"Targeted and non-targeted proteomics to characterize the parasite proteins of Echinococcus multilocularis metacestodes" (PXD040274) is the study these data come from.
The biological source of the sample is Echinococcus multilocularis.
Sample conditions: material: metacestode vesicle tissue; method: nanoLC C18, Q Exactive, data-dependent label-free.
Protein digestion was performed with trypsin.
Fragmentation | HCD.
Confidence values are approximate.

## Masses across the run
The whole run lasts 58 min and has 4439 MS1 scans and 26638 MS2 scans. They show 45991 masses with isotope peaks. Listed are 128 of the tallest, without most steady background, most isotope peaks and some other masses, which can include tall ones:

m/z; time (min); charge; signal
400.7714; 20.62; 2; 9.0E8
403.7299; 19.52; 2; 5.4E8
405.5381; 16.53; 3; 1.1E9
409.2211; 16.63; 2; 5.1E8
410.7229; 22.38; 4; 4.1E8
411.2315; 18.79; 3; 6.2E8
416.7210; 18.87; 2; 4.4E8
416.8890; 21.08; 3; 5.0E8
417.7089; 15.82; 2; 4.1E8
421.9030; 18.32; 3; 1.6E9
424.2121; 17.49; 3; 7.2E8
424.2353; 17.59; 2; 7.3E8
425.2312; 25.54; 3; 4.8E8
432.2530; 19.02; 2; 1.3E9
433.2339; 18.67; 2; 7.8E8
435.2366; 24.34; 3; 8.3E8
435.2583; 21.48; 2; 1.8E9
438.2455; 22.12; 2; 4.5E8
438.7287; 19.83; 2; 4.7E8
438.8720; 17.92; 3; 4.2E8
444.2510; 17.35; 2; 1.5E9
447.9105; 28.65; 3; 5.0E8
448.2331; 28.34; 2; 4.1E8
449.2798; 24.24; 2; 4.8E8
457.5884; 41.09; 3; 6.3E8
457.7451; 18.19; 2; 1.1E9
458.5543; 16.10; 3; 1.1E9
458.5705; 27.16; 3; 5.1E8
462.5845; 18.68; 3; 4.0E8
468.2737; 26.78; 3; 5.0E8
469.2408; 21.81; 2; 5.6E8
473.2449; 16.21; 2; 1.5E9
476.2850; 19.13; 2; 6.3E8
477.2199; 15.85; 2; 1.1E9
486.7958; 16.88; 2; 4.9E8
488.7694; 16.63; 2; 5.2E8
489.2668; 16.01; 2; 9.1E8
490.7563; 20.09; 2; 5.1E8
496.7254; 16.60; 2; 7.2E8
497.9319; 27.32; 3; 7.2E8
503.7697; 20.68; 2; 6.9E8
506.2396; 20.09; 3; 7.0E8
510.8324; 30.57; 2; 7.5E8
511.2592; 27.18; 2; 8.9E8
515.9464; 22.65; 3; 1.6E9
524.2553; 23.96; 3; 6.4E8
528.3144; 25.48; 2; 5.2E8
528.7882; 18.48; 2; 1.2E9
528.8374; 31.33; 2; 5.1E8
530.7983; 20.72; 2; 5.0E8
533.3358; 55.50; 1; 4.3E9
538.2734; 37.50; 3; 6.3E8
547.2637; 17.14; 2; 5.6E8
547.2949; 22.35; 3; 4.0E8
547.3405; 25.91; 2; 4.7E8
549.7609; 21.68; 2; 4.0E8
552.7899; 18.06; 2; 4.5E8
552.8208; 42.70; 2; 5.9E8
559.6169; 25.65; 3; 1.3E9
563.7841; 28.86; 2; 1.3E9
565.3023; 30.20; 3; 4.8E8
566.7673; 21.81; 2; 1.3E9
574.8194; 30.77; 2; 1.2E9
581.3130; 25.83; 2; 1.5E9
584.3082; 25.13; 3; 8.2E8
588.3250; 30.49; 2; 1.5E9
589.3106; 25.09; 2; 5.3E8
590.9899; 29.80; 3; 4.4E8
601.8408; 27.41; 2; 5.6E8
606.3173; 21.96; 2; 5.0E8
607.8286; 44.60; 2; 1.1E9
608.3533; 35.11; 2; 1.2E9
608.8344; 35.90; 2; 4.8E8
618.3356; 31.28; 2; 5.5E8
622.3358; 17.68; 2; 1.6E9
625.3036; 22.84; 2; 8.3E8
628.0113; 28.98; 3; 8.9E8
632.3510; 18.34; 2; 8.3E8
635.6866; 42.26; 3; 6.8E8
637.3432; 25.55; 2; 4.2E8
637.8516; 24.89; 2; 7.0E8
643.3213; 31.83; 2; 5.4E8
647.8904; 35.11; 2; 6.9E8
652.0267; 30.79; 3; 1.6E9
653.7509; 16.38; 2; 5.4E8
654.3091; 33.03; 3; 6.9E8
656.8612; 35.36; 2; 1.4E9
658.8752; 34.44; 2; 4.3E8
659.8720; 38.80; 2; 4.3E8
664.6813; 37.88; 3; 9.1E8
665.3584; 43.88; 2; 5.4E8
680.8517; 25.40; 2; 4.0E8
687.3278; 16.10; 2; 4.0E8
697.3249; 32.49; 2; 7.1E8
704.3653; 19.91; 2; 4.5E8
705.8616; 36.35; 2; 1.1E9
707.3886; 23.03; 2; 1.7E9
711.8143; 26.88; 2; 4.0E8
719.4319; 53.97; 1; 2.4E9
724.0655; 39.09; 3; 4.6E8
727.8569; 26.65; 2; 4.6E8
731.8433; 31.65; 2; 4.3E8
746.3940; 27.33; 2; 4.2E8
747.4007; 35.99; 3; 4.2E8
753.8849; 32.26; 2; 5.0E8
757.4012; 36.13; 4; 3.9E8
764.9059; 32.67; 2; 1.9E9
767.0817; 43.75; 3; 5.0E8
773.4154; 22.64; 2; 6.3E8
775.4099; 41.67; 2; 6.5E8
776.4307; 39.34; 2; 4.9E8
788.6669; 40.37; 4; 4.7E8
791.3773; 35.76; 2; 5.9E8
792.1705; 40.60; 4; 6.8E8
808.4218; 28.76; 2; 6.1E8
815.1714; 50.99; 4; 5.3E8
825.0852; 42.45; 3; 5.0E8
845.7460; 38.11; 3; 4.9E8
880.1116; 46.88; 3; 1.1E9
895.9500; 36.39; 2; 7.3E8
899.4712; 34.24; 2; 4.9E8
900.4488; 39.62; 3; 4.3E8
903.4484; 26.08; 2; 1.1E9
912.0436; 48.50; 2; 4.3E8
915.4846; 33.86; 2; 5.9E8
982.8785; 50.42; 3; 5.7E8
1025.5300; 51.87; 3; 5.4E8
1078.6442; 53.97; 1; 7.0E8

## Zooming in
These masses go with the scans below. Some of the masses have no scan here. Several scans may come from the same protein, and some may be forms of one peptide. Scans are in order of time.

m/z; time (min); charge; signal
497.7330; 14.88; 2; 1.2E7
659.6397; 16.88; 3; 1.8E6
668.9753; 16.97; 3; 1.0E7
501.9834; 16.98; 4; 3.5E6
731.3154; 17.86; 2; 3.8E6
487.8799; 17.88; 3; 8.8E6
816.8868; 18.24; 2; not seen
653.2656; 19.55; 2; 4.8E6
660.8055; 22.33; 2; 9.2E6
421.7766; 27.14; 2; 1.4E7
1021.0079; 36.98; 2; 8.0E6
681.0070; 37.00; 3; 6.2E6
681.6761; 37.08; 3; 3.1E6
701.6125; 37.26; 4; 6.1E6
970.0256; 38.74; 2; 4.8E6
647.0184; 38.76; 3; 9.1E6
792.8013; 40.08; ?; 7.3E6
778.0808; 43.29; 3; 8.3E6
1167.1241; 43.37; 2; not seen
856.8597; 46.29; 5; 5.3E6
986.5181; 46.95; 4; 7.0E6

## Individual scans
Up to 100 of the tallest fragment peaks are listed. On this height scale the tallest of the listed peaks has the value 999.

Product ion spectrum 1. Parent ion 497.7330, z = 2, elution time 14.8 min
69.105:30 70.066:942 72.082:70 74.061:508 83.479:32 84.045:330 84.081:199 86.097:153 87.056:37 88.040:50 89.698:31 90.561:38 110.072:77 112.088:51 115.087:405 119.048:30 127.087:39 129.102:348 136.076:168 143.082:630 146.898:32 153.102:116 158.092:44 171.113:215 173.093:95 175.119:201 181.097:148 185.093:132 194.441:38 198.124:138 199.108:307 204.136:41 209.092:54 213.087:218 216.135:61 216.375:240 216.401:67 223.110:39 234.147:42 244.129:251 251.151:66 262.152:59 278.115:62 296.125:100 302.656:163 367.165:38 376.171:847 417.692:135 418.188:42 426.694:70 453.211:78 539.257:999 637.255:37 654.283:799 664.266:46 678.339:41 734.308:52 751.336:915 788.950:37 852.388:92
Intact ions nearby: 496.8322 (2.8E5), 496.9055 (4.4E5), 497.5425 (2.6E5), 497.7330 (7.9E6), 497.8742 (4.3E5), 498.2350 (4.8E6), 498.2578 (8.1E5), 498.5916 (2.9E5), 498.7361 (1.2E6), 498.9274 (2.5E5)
What it could be:
- AATPDYNSR, secure
Ion assignments:
mz,ion
70.066,immonium P
74.061,immonium T
87.056,immonium N
88.040,immonium D
112.088,immonium R-NH3
115.087,a2
136.076,immonium Y
143.082,b2
158.092,y1-NH3
171.113,internal TP-CO
173.093,internal AT
175.119,y1
181.097,internal TP-H2O
185.093,internal PD-CO
199.108,internal TP
213.087,internal PD
216.135,a3
244.129,b3
262.152,y2
278.115,internal YN
367.165,y6-H2O^2
376.171,y6^2
417.692,y7-H2O^2
426.694,y7^2
453.211,y8-H2O^2
539.257,y4
637.255,y5-NH3
654.283,y5
734.308,y6-NH3
751.336,y6
852.388,y7

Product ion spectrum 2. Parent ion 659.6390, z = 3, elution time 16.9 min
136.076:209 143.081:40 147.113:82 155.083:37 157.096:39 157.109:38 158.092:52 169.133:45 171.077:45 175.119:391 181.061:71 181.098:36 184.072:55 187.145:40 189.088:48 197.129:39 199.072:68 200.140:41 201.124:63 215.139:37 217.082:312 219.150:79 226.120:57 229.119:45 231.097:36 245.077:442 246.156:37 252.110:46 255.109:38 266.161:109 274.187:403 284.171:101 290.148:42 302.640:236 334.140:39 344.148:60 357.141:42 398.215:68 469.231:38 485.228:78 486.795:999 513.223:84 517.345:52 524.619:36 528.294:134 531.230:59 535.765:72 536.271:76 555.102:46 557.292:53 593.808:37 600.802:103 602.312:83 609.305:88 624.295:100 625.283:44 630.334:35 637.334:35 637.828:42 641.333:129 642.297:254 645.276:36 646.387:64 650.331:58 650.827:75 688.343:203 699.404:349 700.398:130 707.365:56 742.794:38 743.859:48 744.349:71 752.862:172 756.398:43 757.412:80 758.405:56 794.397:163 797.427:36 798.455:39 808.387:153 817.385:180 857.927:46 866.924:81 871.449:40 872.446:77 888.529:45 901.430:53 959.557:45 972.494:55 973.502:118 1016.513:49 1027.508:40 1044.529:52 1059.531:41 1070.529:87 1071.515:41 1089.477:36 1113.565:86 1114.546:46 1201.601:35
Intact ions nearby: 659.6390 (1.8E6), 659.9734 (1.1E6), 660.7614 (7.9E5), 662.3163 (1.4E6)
What it could be:
- DEVEEGDEDANKETLRK, secure
Ion assignments:
mz,ion
147.113,y1
200.140,y3-NH3^2
217.082,a2
245.077,b2
344.148,b3
517.345,y4
593.808,y10-NH3^2
602.312,y10^2
646.387,y5
650.827,y11-H2O^2
688.343,y12^2
743.859,y13-H2O^2
744.349,y13-NH3^2
752.862,y13^2
808.387,y14-H2O^2
817.385,y14^2
857.927,y15-H2O^2
866.924,y15^2
888.529,y7
959.557,y8

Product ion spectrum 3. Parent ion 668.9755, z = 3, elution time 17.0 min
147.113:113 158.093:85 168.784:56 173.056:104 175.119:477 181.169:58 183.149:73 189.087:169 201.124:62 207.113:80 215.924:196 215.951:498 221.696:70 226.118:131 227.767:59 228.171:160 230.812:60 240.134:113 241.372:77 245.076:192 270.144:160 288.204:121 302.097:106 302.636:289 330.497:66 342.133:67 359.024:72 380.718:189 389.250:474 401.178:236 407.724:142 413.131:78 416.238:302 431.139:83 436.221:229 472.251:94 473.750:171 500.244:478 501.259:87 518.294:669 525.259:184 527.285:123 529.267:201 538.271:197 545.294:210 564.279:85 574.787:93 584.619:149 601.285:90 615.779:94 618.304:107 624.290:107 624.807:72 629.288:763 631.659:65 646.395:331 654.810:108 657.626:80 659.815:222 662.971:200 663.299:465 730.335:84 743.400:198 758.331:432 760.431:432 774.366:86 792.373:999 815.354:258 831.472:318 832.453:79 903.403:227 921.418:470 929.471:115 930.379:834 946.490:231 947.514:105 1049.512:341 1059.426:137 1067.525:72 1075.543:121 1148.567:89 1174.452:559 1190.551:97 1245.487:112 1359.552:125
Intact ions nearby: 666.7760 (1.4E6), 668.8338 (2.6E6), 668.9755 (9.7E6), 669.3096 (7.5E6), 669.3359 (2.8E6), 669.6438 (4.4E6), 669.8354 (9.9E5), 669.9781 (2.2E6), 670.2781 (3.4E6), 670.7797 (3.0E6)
What it could be:
- RDEVEEGDEDANKETLR, secure
Ion assignments:
mz,ion
158.093,y1-NH3
173.056,internal GD
175.119,y1
245.076,internal DE
288.204,y2
302.097,internal EGD
380.718,y6^2
389.250,y3
401.178,b3
407.724,y7-NH3^2
416.238,y7^2
431.139,internal EEGD
472.251,a4
473.750,y8^2
500.244,b4
501.259,y4-NH3
518.294,y4
529.267,y9-H2O^2
538.271,y9^2
615.779,y11-NH3^2
624.290,y11^2
629.288,b5
646.395,y5
662.971,p-H2O^3
663.299,p-NH3^3
730.335,a6
743.400,y6-NH3
758.331,b6
760.431,y6
815.354,b7
831.472,y7
929.471,y8-NH3
930.379,b8
946.490,y8
1059.426,b9
1075.543,y9
1174.452,b10
1190.551,y10
1245.487,b11
Looks chimeric with: TSVKEPMQTGMK, 2+, precursor 668.83. Ions: y1 147.113, b2 189.087, y4 436.221, b5 545.294, y5 564.279, y7 792.373, y8 921.418, y9 1049.512

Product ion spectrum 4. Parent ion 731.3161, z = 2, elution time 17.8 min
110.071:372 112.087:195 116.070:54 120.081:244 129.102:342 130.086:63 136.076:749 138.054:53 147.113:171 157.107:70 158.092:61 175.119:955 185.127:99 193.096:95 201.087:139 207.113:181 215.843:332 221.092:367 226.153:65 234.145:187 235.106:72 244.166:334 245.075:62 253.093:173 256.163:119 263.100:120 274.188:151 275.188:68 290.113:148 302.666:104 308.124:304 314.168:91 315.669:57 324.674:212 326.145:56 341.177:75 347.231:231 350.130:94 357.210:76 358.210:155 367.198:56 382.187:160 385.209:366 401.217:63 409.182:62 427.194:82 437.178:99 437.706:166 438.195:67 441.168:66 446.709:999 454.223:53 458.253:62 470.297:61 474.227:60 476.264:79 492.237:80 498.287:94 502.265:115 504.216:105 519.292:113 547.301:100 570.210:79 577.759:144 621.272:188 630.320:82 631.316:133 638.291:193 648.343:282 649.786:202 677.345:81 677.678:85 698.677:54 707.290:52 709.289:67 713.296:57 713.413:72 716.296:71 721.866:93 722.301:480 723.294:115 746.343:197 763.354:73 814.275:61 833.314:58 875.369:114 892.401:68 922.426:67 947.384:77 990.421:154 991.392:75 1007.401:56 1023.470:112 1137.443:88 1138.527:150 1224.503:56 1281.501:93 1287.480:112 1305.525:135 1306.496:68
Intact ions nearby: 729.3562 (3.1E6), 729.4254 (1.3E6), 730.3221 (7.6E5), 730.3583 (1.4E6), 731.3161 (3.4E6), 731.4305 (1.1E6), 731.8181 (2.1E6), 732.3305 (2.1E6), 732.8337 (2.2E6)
What it could be:
- YGSFDEDETSRR, secure
Ion assignments:
mz,ion
112.087,immonium R-NH3
120.081,immonium F
136.076,immonium Y
157.107,y1-H2O
158.092,y1-NH3
175.119,y1
193.096,a2
207.113,internal SF-CO
221.092,b2
235.106,internal SF
245.075,internal DE
263.100,internal FD
290.113,b3-H2O
308.124,b3
382.187,y6^2
437.178,b4-H2O
437.706,y7-H2O^2
438.195,y7-NH3^2
446.709,y7^2
474.227,internal ETSR
502.265,y4-NH3
504.216,y8^2
519.292,y4
570.210,b5
577.759,y9^2
621.272,y10^2
630.320,y5-H2O
631.316,y5-NH3
648.343,y5
649.786,y11^2
722.301,p-H2O^2
746.343,y6-NH3
814.275,b7
875.369,y7-NH3
892.401,y7
990.421,y8-NH3
1224.503,y10-NH3

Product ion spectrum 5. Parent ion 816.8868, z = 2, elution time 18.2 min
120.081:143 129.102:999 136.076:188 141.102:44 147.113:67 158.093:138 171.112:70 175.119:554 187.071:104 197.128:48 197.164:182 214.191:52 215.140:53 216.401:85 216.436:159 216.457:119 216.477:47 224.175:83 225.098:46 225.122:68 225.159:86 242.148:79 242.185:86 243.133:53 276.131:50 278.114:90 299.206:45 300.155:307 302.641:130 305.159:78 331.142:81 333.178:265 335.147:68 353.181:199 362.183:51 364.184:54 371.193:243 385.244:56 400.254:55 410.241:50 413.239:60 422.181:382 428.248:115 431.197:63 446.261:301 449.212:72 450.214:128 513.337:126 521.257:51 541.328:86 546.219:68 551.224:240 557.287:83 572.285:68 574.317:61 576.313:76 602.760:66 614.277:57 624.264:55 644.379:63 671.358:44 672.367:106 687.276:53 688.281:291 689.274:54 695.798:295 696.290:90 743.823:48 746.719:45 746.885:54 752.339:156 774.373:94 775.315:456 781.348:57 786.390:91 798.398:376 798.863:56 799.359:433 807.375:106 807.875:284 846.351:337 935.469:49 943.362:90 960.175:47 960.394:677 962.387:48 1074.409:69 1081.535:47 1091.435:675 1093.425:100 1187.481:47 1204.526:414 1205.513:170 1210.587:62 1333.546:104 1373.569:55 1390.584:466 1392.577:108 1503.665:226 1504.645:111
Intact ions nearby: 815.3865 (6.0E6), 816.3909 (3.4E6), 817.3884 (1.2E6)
What it could be:
- KLGELMNASHESC(cam)R isolated at M+1, secure
Ion assignments:
mz,ion
158.093,y1-NH3
171.112,internal LG
175.119,y1
187.071,internal GE
214.191,a2
215.140,internal EL-CO
224.175,b2-H2O
225.098,internal SH
225.122,internal EL-H2O
225.159,b2-NH3
242.185,b2
243.133,internal EL
299.206,b3
300.155,internal LGE
335.147,y2
400.254,a4
410.241,b4-H2O
413.239,internal LGEL
422.181,y3
428.248,b4
431.197,internal GELM
513.337,a5
541.328,b5
546.219,y9^2
551.224,y4
602.760,y10^2
644.379,a6
672.367,b6
687.276,y12-NH3^2
688.281,y5
695.798,y12^2
743.823,y13-NH3^2
752.339,y13^2
775.315,y6
807.375,p-H2O^2
807.875,p-NH3^2
846.351,y7
943.362,y8-NH3
960.394,y8
1074.409,y9-NH3
1081.535,b10
1091.435,y9
1187.481,y10-NH3
1204.526,y10
1210.587,b11
1333.546,y11
1373.569,y12-NH3
1390.584,y12
1503.665,y13

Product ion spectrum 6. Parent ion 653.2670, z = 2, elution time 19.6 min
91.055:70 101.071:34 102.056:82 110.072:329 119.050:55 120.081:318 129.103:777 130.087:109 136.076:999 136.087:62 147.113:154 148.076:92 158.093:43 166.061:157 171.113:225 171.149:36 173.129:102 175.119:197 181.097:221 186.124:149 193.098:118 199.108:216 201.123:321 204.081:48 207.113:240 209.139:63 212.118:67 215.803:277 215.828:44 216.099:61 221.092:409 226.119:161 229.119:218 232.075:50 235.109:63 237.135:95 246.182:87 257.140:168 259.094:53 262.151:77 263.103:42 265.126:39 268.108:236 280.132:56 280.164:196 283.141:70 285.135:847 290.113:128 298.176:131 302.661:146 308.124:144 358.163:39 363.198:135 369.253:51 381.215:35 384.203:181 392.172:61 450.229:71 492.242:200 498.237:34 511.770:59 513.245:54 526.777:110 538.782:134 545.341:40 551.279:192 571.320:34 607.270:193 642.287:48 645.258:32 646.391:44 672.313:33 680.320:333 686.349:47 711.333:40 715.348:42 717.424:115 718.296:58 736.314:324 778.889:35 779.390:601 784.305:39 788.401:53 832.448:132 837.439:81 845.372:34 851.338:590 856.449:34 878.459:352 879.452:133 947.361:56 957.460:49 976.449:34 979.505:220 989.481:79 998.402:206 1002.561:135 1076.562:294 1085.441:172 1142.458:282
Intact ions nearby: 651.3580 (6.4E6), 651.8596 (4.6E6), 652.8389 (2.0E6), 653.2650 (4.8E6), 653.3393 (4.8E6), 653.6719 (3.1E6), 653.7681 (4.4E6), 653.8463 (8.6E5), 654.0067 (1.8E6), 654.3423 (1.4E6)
Against scan 4, the neutral mass is about 156.10 Da lighter. Recurring here: that scan's b2, b3 and y1. Moved by the same mass: scan 4's y4 to 363.198 (y3 here), y5 to 492.242 (y4 here), y7 to 736.314 (y6 here).
What it could be:
- YGSFDEDETSR, secure
Ion assignments:
mz,ion
102.056,immonium E
120.081,immonium F
136.076,immonium Y
158.093,y1-NH3
175.119,y1
193.098,a2
221.092,b2
262.151,y2
280.132,a3
290.113,b3-H2O
308.124,b3
363.198,y3
492.242,y4
607.270,y5
718.296,y6-H2O
736.314,y6
851.338,y7
998.402,y8
1085.441,y9
1142.458,y10
Looks chimeric with: VEPTVVETSTSR, 2+, precursor 652.84. Ions: b2 229.119, y4 450.229, y5 551.279, y6 680.320, y7 779.390, y8 878.459, y9 979.505, y10 1076.562

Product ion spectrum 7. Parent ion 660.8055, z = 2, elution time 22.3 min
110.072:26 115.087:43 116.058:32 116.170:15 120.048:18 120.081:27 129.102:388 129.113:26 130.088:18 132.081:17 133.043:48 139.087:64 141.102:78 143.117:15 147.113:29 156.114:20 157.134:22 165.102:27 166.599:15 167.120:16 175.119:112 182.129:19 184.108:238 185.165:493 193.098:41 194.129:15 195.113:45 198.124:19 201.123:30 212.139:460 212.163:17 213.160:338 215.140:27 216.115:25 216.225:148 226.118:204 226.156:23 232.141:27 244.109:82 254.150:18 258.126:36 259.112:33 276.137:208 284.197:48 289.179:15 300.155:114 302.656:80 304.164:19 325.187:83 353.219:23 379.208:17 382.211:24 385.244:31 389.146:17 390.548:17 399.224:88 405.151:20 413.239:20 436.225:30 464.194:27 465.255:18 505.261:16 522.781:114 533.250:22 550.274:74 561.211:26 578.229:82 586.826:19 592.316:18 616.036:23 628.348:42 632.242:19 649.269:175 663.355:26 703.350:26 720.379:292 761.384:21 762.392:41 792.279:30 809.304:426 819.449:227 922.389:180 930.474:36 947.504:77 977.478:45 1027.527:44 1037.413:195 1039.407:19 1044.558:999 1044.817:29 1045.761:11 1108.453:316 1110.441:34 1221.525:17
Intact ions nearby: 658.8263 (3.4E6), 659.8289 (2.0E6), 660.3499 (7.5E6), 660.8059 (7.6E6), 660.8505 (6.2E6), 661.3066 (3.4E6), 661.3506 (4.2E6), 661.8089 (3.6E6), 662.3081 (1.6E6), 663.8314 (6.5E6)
What it could be:
- VLADIC(cam)ANC(cam)ER, secure
Ion assignments:
mz,ion
129.113,immonium R
133.043,immonium C(cam)
175.119,y1
185.165,a2
213.160,b2
284.197,b3
300.155,internal LAD
304.164,y2
389.146,internal DIC(cam)
399.224,b4
405.151,y6^2
413.239,internal LADI
464.194,y3
561.211,y4-NH3
578.229,y4
632.242,y5-NH3
649.269,y5
792.279,y6-NH3
809.304,y6
922.389,y7
1037.413,y8
1108.453,y9
1221.525,y10
Looks chimeric with: M(ox)KPQVGINGFGR, 2+, precursor 660.35. Ions: y2 232.141, b2 276.137, y3 379.208, y5 550.274, y6 663.355, y7 720.379, y8 819.449, y9 947.504, y10 1044.558

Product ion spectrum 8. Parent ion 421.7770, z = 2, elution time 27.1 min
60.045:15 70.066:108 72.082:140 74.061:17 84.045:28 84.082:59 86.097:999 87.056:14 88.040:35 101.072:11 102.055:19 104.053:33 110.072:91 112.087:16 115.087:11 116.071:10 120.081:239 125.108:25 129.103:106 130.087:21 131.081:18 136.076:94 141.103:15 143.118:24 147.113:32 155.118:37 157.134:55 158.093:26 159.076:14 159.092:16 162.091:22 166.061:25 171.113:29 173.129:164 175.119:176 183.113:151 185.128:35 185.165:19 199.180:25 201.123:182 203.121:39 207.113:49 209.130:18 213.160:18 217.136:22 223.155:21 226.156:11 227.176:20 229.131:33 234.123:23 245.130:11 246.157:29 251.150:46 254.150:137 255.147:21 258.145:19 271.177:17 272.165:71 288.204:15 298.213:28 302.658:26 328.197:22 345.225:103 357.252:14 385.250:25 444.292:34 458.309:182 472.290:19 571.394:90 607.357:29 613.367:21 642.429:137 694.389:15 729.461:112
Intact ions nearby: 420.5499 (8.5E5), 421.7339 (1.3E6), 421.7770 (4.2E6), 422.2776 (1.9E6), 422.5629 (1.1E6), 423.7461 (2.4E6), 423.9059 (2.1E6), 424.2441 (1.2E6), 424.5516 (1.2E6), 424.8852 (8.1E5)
What it could be:
- LSALLVAR, secure
Ion assignments:
mz,ion
60.045,immonium S
72.082,immonium V
86.097,immonium L/I
112.087,immonium R-NH3
131.081,internal SA-CO
143.118,internal VA-CO
157.134,internal AL-CO
158.093,y1-NH3
159.076,internal SA
171.113,internal VA
173.129,a2
175.119,y1
183.113,b2-H2O
185.128,internal AL
185.165,internal LV-CO
199.180,internal LL-CO
201.123,b2
213.160,internal LV
227.176,internal LL
229.131,y2-NH3
246.157,y2
254.150,b3-H2O
298.213,internal ALL
328.197,y3-NH3
345.225,y3
458.309,y4
571.394,y5
642.429,y6
729.461,y7

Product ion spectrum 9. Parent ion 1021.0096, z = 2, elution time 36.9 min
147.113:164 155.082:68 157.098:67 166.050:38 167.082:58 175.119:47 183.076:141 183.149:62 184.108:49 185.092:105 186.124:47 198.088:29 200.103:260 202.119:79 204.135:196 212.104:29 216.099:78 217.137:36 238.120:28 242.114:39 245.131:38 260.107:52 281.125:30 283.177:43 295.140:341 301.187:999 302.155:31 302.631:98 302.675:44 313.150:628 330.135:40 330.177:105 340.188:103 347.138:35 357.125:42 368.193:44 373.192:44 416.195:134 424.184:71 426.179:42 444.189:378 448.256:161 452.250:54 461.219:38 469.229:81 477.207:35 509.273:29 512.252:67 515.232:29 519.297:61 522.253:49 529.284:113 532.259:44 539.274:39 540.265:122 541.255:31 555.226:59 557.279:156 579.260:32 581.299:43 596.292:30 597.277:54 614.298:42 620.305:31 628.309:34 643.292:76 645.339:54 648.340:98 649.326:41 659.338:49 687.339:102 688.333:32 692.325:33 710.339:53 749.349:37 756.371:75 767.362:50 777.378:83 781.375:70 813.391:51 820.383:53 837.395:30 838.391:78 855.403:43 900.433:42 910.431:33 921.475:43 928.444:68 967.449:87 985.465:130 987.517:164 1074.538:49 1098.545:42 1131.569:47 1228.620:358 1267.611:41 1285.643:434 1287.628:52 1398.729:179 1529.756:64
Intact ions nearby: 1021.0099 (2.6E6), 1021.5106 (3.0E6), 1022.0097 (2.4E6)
What it could be:
- AQPSQMLGPGSPIEEAFPGK, secure
Ion assignments:
mz,ion
147.113,y1
155.082,internal GP
157.098,internal PS-CO
167.082,internal PS-H2O
183.076,b2-NH3
185.092,internal PS
186.124,y2-H2O
198.088,internal SQ-H2O
200.103,b2
204.135,y2
212.104,internal GPG
216.099,internal SQ
217.137,internal ML-CO
242.114,internal PGS
245.131,internal ML
260.107,internal QM
283.177,y3-H2O
295.140,internal QPS-H2O
301.187,y3
302.155,internal MLG
313.150,internal QPS
340.188,internal PIE
347.138,internal SQM
373.192,internal QML
444.189,internal PSQM
448.256,y4
452.250,internal PGSPI
469.229,internal PIEE
512.252,b5
519.297,y5
540.265,internal PIEEA
557.279,y11-H2O^2
614.298,internal PSQMLG
643.292,b6
648.340,y6
687.339,internal PIEEAF
756.371,b7
777.378,y7
813.391,b8
987.517,y9
1074.538,y10
1131.569,y11
1228.620,y12
1285.643,y13
1398.729,y14
1529.756,y15

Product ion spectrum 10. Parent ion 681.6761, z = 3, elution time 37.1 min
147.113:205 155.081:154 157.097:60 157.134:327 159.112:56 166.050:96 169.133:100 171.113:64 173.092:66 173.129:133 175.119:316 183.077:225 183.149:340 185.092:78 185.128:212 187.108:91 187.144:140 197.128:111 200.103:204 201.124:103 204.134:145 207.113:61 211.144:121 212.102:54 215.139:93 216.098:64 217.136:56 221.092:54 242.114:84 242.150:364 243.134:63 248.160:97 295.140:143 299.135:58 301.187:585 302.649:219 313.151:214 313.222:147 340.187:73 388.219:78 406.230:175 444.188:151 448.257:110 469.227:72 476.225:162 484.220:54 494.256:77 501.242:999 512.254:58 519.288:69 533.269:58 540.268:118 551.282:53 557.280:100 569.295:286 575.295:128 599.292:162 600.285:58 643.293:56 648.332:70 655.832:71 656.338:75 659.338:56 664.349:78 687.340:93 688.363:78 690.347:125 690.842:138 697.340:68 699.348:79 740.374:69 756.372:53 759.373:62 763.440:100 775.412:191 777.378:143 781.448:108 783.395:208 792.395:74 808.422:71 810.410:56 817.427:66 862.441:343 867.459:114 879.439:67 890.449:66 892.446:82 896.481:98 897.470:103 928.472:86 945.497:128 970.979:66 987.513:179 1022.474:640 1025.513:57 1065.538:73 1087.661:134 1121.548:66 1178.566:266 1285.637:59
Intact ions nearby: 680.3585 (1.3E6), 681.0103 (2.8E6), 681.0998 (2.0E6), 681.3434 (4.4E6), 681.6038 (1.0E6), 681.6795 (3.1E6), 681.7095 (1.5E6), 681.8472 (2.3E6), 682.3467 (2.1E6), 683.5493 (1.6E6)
What it could be:
- AQPSQMLGPGSPIEEAFPGK isolated at M+2, secure
Ion assignments:
mz,ion
147.113,y1
183.077,b2-NH3
187.108,y2-NH3
200.103,b2
204.134,y2
301.187,y3
448.257,y4
494.256,y9^2
512.254,b5
519.288,y5
557.280,y11-H2O^2
643.293,b6
648.332,y6
756.372,b7
759.373,y7-H2O
777.378,y7
890.449,y8
892.446,b9-H2O
987.513,y9
1285.637,y13

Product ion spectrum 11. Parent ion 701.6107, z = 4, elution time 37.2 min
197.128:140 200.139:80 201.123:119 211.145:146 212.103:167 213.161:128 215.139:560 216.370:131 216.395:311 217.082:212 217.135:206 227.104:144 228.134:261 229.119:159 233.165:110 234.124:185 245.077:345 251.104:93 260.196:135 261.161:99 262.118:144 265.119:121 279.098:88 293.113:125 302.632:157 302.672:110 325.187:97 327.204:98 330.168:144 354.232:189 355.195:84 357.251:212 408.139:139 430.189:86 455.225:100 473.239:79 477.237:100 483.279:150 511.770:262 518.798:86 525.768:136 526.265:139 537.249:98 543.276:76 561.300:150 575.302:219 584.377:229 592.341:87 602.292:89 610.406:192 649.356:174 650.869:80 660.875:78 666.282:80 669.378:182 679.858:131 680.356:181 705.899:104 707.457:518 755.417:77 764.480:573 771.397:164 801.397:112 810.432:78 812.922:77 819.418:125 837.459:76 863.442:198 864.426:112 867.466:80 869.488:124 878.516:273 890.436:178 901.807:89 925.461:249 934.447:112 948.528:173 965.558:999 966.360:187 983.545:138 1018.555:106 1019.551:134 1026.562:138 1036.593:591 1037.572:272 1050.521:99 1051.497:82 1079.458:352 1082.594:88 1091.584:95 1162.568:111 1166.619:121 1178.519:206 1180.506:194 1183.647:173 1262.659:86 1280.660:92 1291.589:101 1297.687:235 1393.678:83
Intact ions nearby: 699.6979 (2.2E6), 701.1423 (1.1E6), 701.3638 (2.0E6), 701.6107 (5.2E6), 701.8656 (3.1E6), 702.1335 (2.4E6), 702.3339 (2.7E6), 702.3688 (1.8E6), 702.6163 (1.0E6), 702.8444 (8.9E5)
What it could be:
- TLDEYEGDKEIVLNFASNGPPRPLK isolated at M+1, secure
Ion assignments:
mz,ion
197.128,b2-H2O
200.139,internal LN-CO
201.123,internal LD-CO
211.145,internal PL
213.161,internal IV
215.139,b2
217.082,internal DE-CO
228.134,internal LN
229.119,internal LD
234.124,internal NF-CO
245.077,internal DE
260.196,y2
262.118,internal NF
265.119,internal EY-CO
293.113,internal EY
327.204,internal VLN
330.168,b3
354.232,y6^2
357.251,y3
408.139,internal DEY
483.279,y9^2
518.798,y10^2
592.341,y11^2
610.406,y5
649.356,y12^2
705.899,y13^2
707.457,y6
764.480,y7
801.397,b14-H2O^2
863.442,y23^3
878.516,y8
948.528,y9-NH3
965.558,y9
1019.551,y10-NH3
1026.562,y19^2
1036.593,y10
1082.594,y20-NH3^2
1166.619,y11-NH3
1180.506,b10
1183.647,y11
1280.660,y12-NH3
1297.687,y12

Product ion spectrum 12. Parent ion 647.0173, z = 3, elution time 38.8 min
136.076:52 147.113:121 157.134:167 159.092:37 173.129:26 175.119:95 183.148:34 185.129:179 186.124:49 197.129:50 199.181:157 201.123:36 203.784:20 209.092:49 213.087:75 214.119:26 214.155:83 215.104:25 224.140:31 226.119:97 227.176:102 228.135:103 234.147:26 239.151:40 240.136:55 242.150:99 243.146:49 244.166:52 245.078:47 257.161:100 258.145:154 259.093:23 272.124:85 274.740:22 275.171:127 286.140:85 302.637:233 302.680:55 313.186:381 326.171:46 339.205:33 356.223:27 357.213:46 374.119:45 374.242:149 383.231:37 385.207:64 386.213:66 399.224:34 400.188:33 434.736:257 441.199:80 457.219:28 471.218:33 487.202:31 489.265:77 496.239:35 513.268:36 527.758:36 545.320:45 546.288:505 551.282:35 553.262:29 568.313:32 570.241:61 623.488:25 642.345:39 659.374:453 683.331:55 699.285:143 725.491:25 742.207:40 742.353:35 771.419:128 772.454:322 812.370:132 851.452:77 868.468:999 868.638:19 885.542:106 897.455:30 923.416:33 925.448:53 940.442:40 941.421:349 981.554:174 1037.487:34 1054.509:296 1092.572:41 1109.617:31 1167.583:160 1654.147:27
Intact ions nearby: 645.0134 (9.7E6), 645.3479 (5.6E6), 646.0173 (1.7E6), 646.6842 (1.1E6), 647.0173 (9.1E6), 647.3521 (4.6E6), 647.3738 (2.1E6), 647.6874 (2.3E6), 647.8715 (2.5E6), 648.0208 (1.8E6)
What it could be:
- NKPDIDEELLILGDVQK, secure
Ion assignments:
mz,ion
147.113,y1
226.119,b2-NH3
243.146,b2
257.161,y2-H2O
258.145,y2-NH3
272.124,internal GDV
275.171,y2
286.140,internal LGD
326.171,internal PDI
357.213,y3-NH3
374.119,internal DEE
374.242,y3
385.207,internal LGDV
399.224,internal ILGD
441.199,internal PDID
471.218,b8^2
487.202,internal IDEE
489.265,y4
527.758,b9^2
546.288,y5
551.282,b5-NH3
568.313,b5
570.241,internal PDIDE
642.345,y6-NH3
659.374,y6
683.331,b6
699.285,internal PDIDEE
772.454,y7
812.370,b7
885.542,y8
923.416,b8-H2O
941.421,b8
1037.487,b9-NH3
1054.509,b9
1167.583,b10

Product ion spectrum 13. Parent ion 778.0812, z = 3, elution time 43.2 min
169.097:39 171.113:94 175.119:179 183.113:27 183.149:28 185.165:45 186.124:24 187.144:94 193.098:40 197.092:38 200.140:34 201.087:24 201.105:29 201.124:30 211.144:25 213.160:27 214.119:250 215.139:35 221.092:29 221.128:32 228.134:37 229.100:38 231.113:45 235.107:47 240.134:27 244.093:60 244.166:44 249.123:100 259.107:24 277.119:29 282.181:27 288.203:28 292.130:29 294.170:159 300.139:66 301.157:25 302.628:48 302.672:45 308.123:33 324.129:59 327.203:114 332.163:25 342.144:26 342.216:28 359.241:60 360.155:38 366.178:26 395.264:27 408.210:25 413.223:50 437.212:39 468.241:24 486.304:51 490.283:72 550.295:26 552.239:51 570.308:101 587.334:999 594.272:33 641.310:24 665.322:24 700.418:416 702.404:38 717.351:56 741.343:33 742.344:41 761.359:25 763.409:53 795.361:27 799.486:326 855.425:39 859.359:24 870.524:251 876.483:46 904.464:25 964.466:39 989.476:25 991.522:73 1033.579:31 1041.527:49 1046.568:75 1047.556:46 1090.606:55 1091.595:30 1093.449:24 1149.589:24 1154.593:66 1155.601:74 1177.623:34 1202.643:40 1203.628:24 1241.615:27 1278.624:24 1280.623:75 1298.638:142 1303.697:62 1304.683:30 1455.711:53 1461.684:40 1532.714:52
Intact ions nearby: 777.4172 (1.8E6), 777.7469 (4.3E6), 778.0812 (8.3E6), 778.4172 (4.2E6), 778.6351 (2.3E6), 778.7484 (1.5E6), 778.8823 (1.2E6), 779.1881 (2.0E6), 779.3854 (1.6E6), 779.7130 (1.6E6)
What it could be:
- VNLIGEHIDYSGYAVLPMALR isolated at M+1, secure
Ion assignments:
mz,ion
171.113,internal IG
175.119,y1
183.149,internal LP-CO
185.165,internal VL-CO
186.124,a2
193.098,internal GY-CO
197.092,b2-NH3
200.140,internal NL-CO
201.105,internal PM-CO
211.144,internal LP
213.160,internal VL
214.119,b2
221.092,internal GY
228.134,internal NL
229.100,internal PM
235.107,internal YA
288.203,y2
292.130,internal GYA
294.170,y5^2
300.139,internal PMA
308.123,internal YSG
324.129,internal GEH
327.203,b3
342.216,y3-NH3
359.241,y3
366.178,internal HID
413.223,internal LPMA
437.212,internal IGEH
490.283,y4
570.308,y5-NH3
587.334,y5
641.310,b12-NH3^2
700.418,y6
763.409,b7
799.486,y7
870.524,y8
991.522,b9
1033.579,y9
1090.606,y10
1154.593,b10
1155.601,b10+i
1241.615,b11
1280.623,b12-H2O
1298.638,b12

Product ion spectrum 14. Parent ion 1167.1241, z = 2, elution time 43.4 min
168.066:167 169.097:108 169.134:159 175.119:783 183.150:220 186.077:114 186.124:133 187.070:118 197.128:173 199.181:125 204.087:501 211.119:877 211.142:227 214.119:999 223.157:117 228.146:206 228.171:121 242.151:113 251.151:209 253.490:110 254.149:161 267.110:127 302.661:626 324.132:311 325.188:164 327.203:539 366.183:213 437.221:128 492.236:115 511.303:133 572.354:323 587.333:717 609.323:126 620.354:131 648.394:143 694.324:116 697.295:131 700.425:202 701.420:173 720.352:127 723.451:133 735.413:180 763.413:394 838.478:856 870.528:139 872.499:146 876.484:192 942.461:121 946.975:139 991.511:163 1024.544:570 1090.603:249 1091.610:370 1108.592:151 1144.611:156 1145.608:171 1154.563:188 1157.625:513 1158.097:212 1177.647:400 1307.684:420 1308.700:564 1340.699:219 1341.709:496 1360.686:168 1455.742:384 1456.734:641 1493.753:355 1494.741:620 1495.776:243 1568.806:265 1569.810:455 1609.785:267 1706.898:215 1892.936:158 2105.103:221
What it could be:
- VNLIGEHIDYSGYAVLPMALR isolated at M+2, probable
Ion assignments:
mz,ion
175.119,y1
186.124,a2
214.119,b2
324.132,internal GEH
327.203,b3
587.333,y5
609.323,b6-NH3
700.425,y6
735.413,a7
763.413,b7
870.528,y8
876.484,b8
991.511,b9
1090.603,y10
1091.610,y10+i
1154.563,b10
1177.647,y11
1340.699,y12
1341.709,y12+i
1455.742,y13
1456.734,y13+i
1568.806,y14
1569.810,y14+i

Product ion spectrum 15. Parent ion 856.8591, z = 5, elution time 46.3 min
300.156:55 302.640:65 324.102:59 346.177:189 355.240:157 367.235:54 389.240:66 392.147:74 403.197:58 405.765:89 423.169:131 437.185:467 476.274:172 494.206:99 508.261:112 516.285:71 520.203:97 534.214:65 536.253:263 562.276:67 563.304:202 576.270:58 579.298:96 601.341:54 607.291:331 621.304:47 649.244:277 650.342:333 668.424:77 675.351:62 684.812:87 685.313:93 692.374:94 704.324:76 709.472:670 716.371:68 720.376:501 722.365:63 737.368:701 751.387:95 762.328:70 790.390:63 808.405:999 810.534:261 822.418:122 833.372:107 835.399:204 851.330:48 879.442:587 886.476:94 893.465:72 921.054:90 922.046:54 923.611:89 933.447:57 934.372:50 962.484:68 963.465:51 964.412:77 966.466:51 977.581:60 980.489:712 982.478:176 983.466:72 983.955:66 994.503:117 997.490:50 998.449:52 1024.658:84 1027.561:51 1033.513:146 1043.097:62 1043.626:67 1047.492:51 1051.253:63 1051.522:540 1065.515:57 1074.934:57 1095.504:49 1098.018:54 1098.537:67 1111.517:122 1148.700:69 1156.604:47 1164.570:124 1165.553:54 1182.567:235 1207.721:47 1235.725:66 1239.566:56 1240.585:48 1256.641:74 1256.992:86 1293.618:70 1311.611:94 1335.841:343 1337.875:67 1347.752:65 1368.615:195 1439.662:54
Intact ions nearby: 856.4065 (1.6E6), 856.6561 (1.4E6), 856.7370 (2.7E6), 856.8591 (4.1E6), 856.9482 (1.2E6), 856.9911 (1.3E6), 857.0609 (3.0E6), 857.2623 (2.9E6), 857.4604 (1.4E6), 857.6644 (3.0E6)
What it could be:
- LIGTQGGGMDQAAC(cam)LLSHSSPIMIEFTKPTLTITPVRIPK isolated at M+1, uncertain
Ion assignments:
mz,ion
355.240,y6^2
367.235,b4-H2O
405.765,y7^2
668.424,y12^2
709.472,y6
810.534,y7
921.054,y16^2
923.611,y8
977.581,y17^2
983.955,b20-H2O^2
1024.658,y9
1043.097,y18^2
1098.018,b22^2
1111.517,b12-H2O
1182.567,b13-H2O
1335.841,y12

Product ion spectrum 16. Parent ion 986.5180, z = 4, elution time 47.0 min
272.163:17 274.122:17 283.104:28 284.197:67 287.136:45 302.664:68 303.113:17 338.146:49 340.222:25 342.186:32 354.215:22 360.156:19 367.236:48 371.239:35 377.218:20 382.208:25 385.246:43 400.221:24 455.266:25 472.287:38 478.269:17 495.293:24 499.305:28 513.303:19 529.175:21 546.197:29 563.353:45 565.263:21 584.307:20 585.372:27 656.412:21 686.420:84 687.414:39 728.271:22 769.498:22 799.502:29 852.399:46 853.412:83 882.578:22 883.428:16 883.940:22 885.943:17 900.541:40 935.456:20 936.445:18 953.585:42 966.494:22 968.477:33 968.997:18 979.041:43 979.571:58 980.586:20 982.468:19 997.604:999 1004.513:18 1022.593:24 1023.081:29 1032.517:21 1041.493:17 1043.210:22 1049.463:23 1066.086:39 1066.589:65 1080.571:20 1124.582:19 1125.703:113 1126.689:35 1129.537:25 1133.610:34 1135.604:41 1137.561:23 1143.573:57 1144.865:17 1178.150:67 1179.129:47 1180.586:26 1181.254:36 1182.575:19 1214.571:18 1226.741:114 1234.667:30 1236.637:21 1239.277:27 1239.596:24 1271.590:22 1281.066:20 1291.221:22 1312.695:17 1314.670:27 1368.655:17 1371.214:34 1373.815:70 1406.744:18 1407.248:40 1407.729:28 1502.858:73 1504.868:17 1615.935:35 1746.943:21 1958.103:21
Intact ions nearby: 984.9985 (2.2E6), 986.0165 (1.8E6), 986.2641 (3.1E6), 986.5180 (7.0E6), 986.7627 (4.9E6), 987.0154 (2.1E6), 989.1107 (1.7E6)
What it could be:
- LIGTQGGGMDQAAC(cam)LLSHSSPIMIEFTKPTLTITPVR isolated at M+2, secure
Ion assignments:
mz,ion
272.163,internal IGT
274.122,internal C(cam)L
284.197,b3
287.136,internal GTQ
303.113,internal AAC(cam)
342.186,internal PIM
354.215,y3-NH3
367.236,b4-H2O
371.239,y3
377.218,internal FTK
385.246,b4
400.221,internal IGTQ
455.266,y4-NH3
472.287,y4
495.293,b5-H2O
499.305,y9^2
513.303,b5
563.353,y10^2
584.307,internal PIMIE
585.372,y5
686.420,y6
687.414,y12^2
799.502,y7
900.541,y8
980.586,y9-NH3
997.604,y9
1022.593,y18^2
1041.493,b21^2
1066.086,y19^2
1066.589,y19^2+i
1124.582,y31^3
1125.703,y10
1129.537,b12
1143.573,y32^3
1178.150,y21^2
1182.575,b13-H2O
1226.741,y11
1234.667,y22^2
1291.221,y23^2
1371.214,y24^2
1373.815,y12
1406.744,y25^2
1407.248,y25^2+i
1502.858,y13
1615.935,y14

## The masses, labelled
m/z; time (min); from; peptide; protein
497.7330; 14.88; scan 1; AATPDYNSR; N acetylgalactosamine kinase (A0A068YA71)
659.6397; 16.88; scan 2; DEVEEGDEDANKETLRK; N acetylgalactosamine kinase (A0A068YA71)
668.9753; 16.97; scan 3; RDEVEEGDEDANKETLR; N acetylgalactosamine kinase (A0A068YA71)
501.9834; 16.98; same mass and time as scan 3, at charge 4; RDEVEEGDEDANKETLR; N acetylgalactosamine kinase (A0A068YA71)
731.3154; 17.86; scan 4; YGSFDEDETSRR; N acetylgalactosamine kinase (A0A068YA71)
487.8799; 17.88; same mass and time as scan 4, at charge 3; YGSFDEDETSRR; N acetylgalactosamine kinase (A0A068YA71)
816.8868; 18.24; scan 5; KLGELMNASHESC(cam)R isolated at M+1; N acetylgalactosamine kinase (A0A068YA71)
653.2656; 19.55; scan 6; YGSFDEDETSR; N acetylgalactosamine kinase (A0A068YA71)
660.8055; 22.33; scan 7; VLADIC(cam)ANC(cam)ER; N acetylgalactosamine kinase (A0A068YA71)
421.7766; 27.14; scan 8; LSALLVAR; N acetylgalactosamine kinase (A0A068YA71)
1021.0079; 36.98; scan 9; AQPSQMLGPGSPIEEAFPGK; N acetylgalactosamine kinase (A0A068YA71)
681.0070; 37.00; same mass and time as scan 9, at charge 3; AQPSQMLGPGSPIEEAFPGK; N acetylgalactosamine kinase (A0A068YA71)
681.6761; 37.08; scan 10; AQPSQMLGPGSPIEEAFPGK isolated at M+2; N acetylgalactosamine kinase (A0A068YA71)
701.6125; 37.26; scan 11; TLDEYEGDKEIVLNFASNGPPRPLK isolated at M+1; N acetylgalactosamine kinase (A0A068YA71)
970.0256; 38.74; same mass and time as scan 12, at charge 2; NKPDIDEELLILGDVQK; N acetylgalactosamine kinase (A0A068YA71)
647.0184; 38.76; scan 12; NKPDIDEELLILGDVQK; N acetylgalactosamine kinase (A0A068YA71)
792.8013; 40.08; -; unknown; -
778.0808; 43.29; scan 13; VNLIGEHIDYSGYAVLPMALR isolated at M+1; N acetylgalactosamine kinase (A0A068YA71)
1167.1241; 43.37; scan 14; VNLIGEHIDYSGYAVLPMALR isolated at M+2; N acetylgalactosamine kinase (A0A068YA71)
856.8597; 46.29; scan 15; LIGTQGGGMDQAAC(cam)LLSHSSPIMIEFTKPTLTITPVRIPK isolated at M+1 (uncertain); N acetylgalactosamine kinase (A0A068YA71), if the peptide is right
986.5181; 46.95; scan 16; LIGTQGGGMDQAAC(cam)LLSHSSPIMIEFTKPTLTITPVR isolated at M+2; N acetylgalactosamine kinase (A0A068YA71)

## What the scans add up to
- Scans 1, 2, 3, 4, 5, 6, 7, 8, 9, 10, 11, 12, 13, 14 and 16: 13 peptides of N acetylgalactosamine kinase (A0A068YA71). These scans cover residues 5-24, 41-61, 87-111, 184-231, 250-258, 275-291, 296-315 and 344-374 of its 458 residues. Scan 15 may belong here too.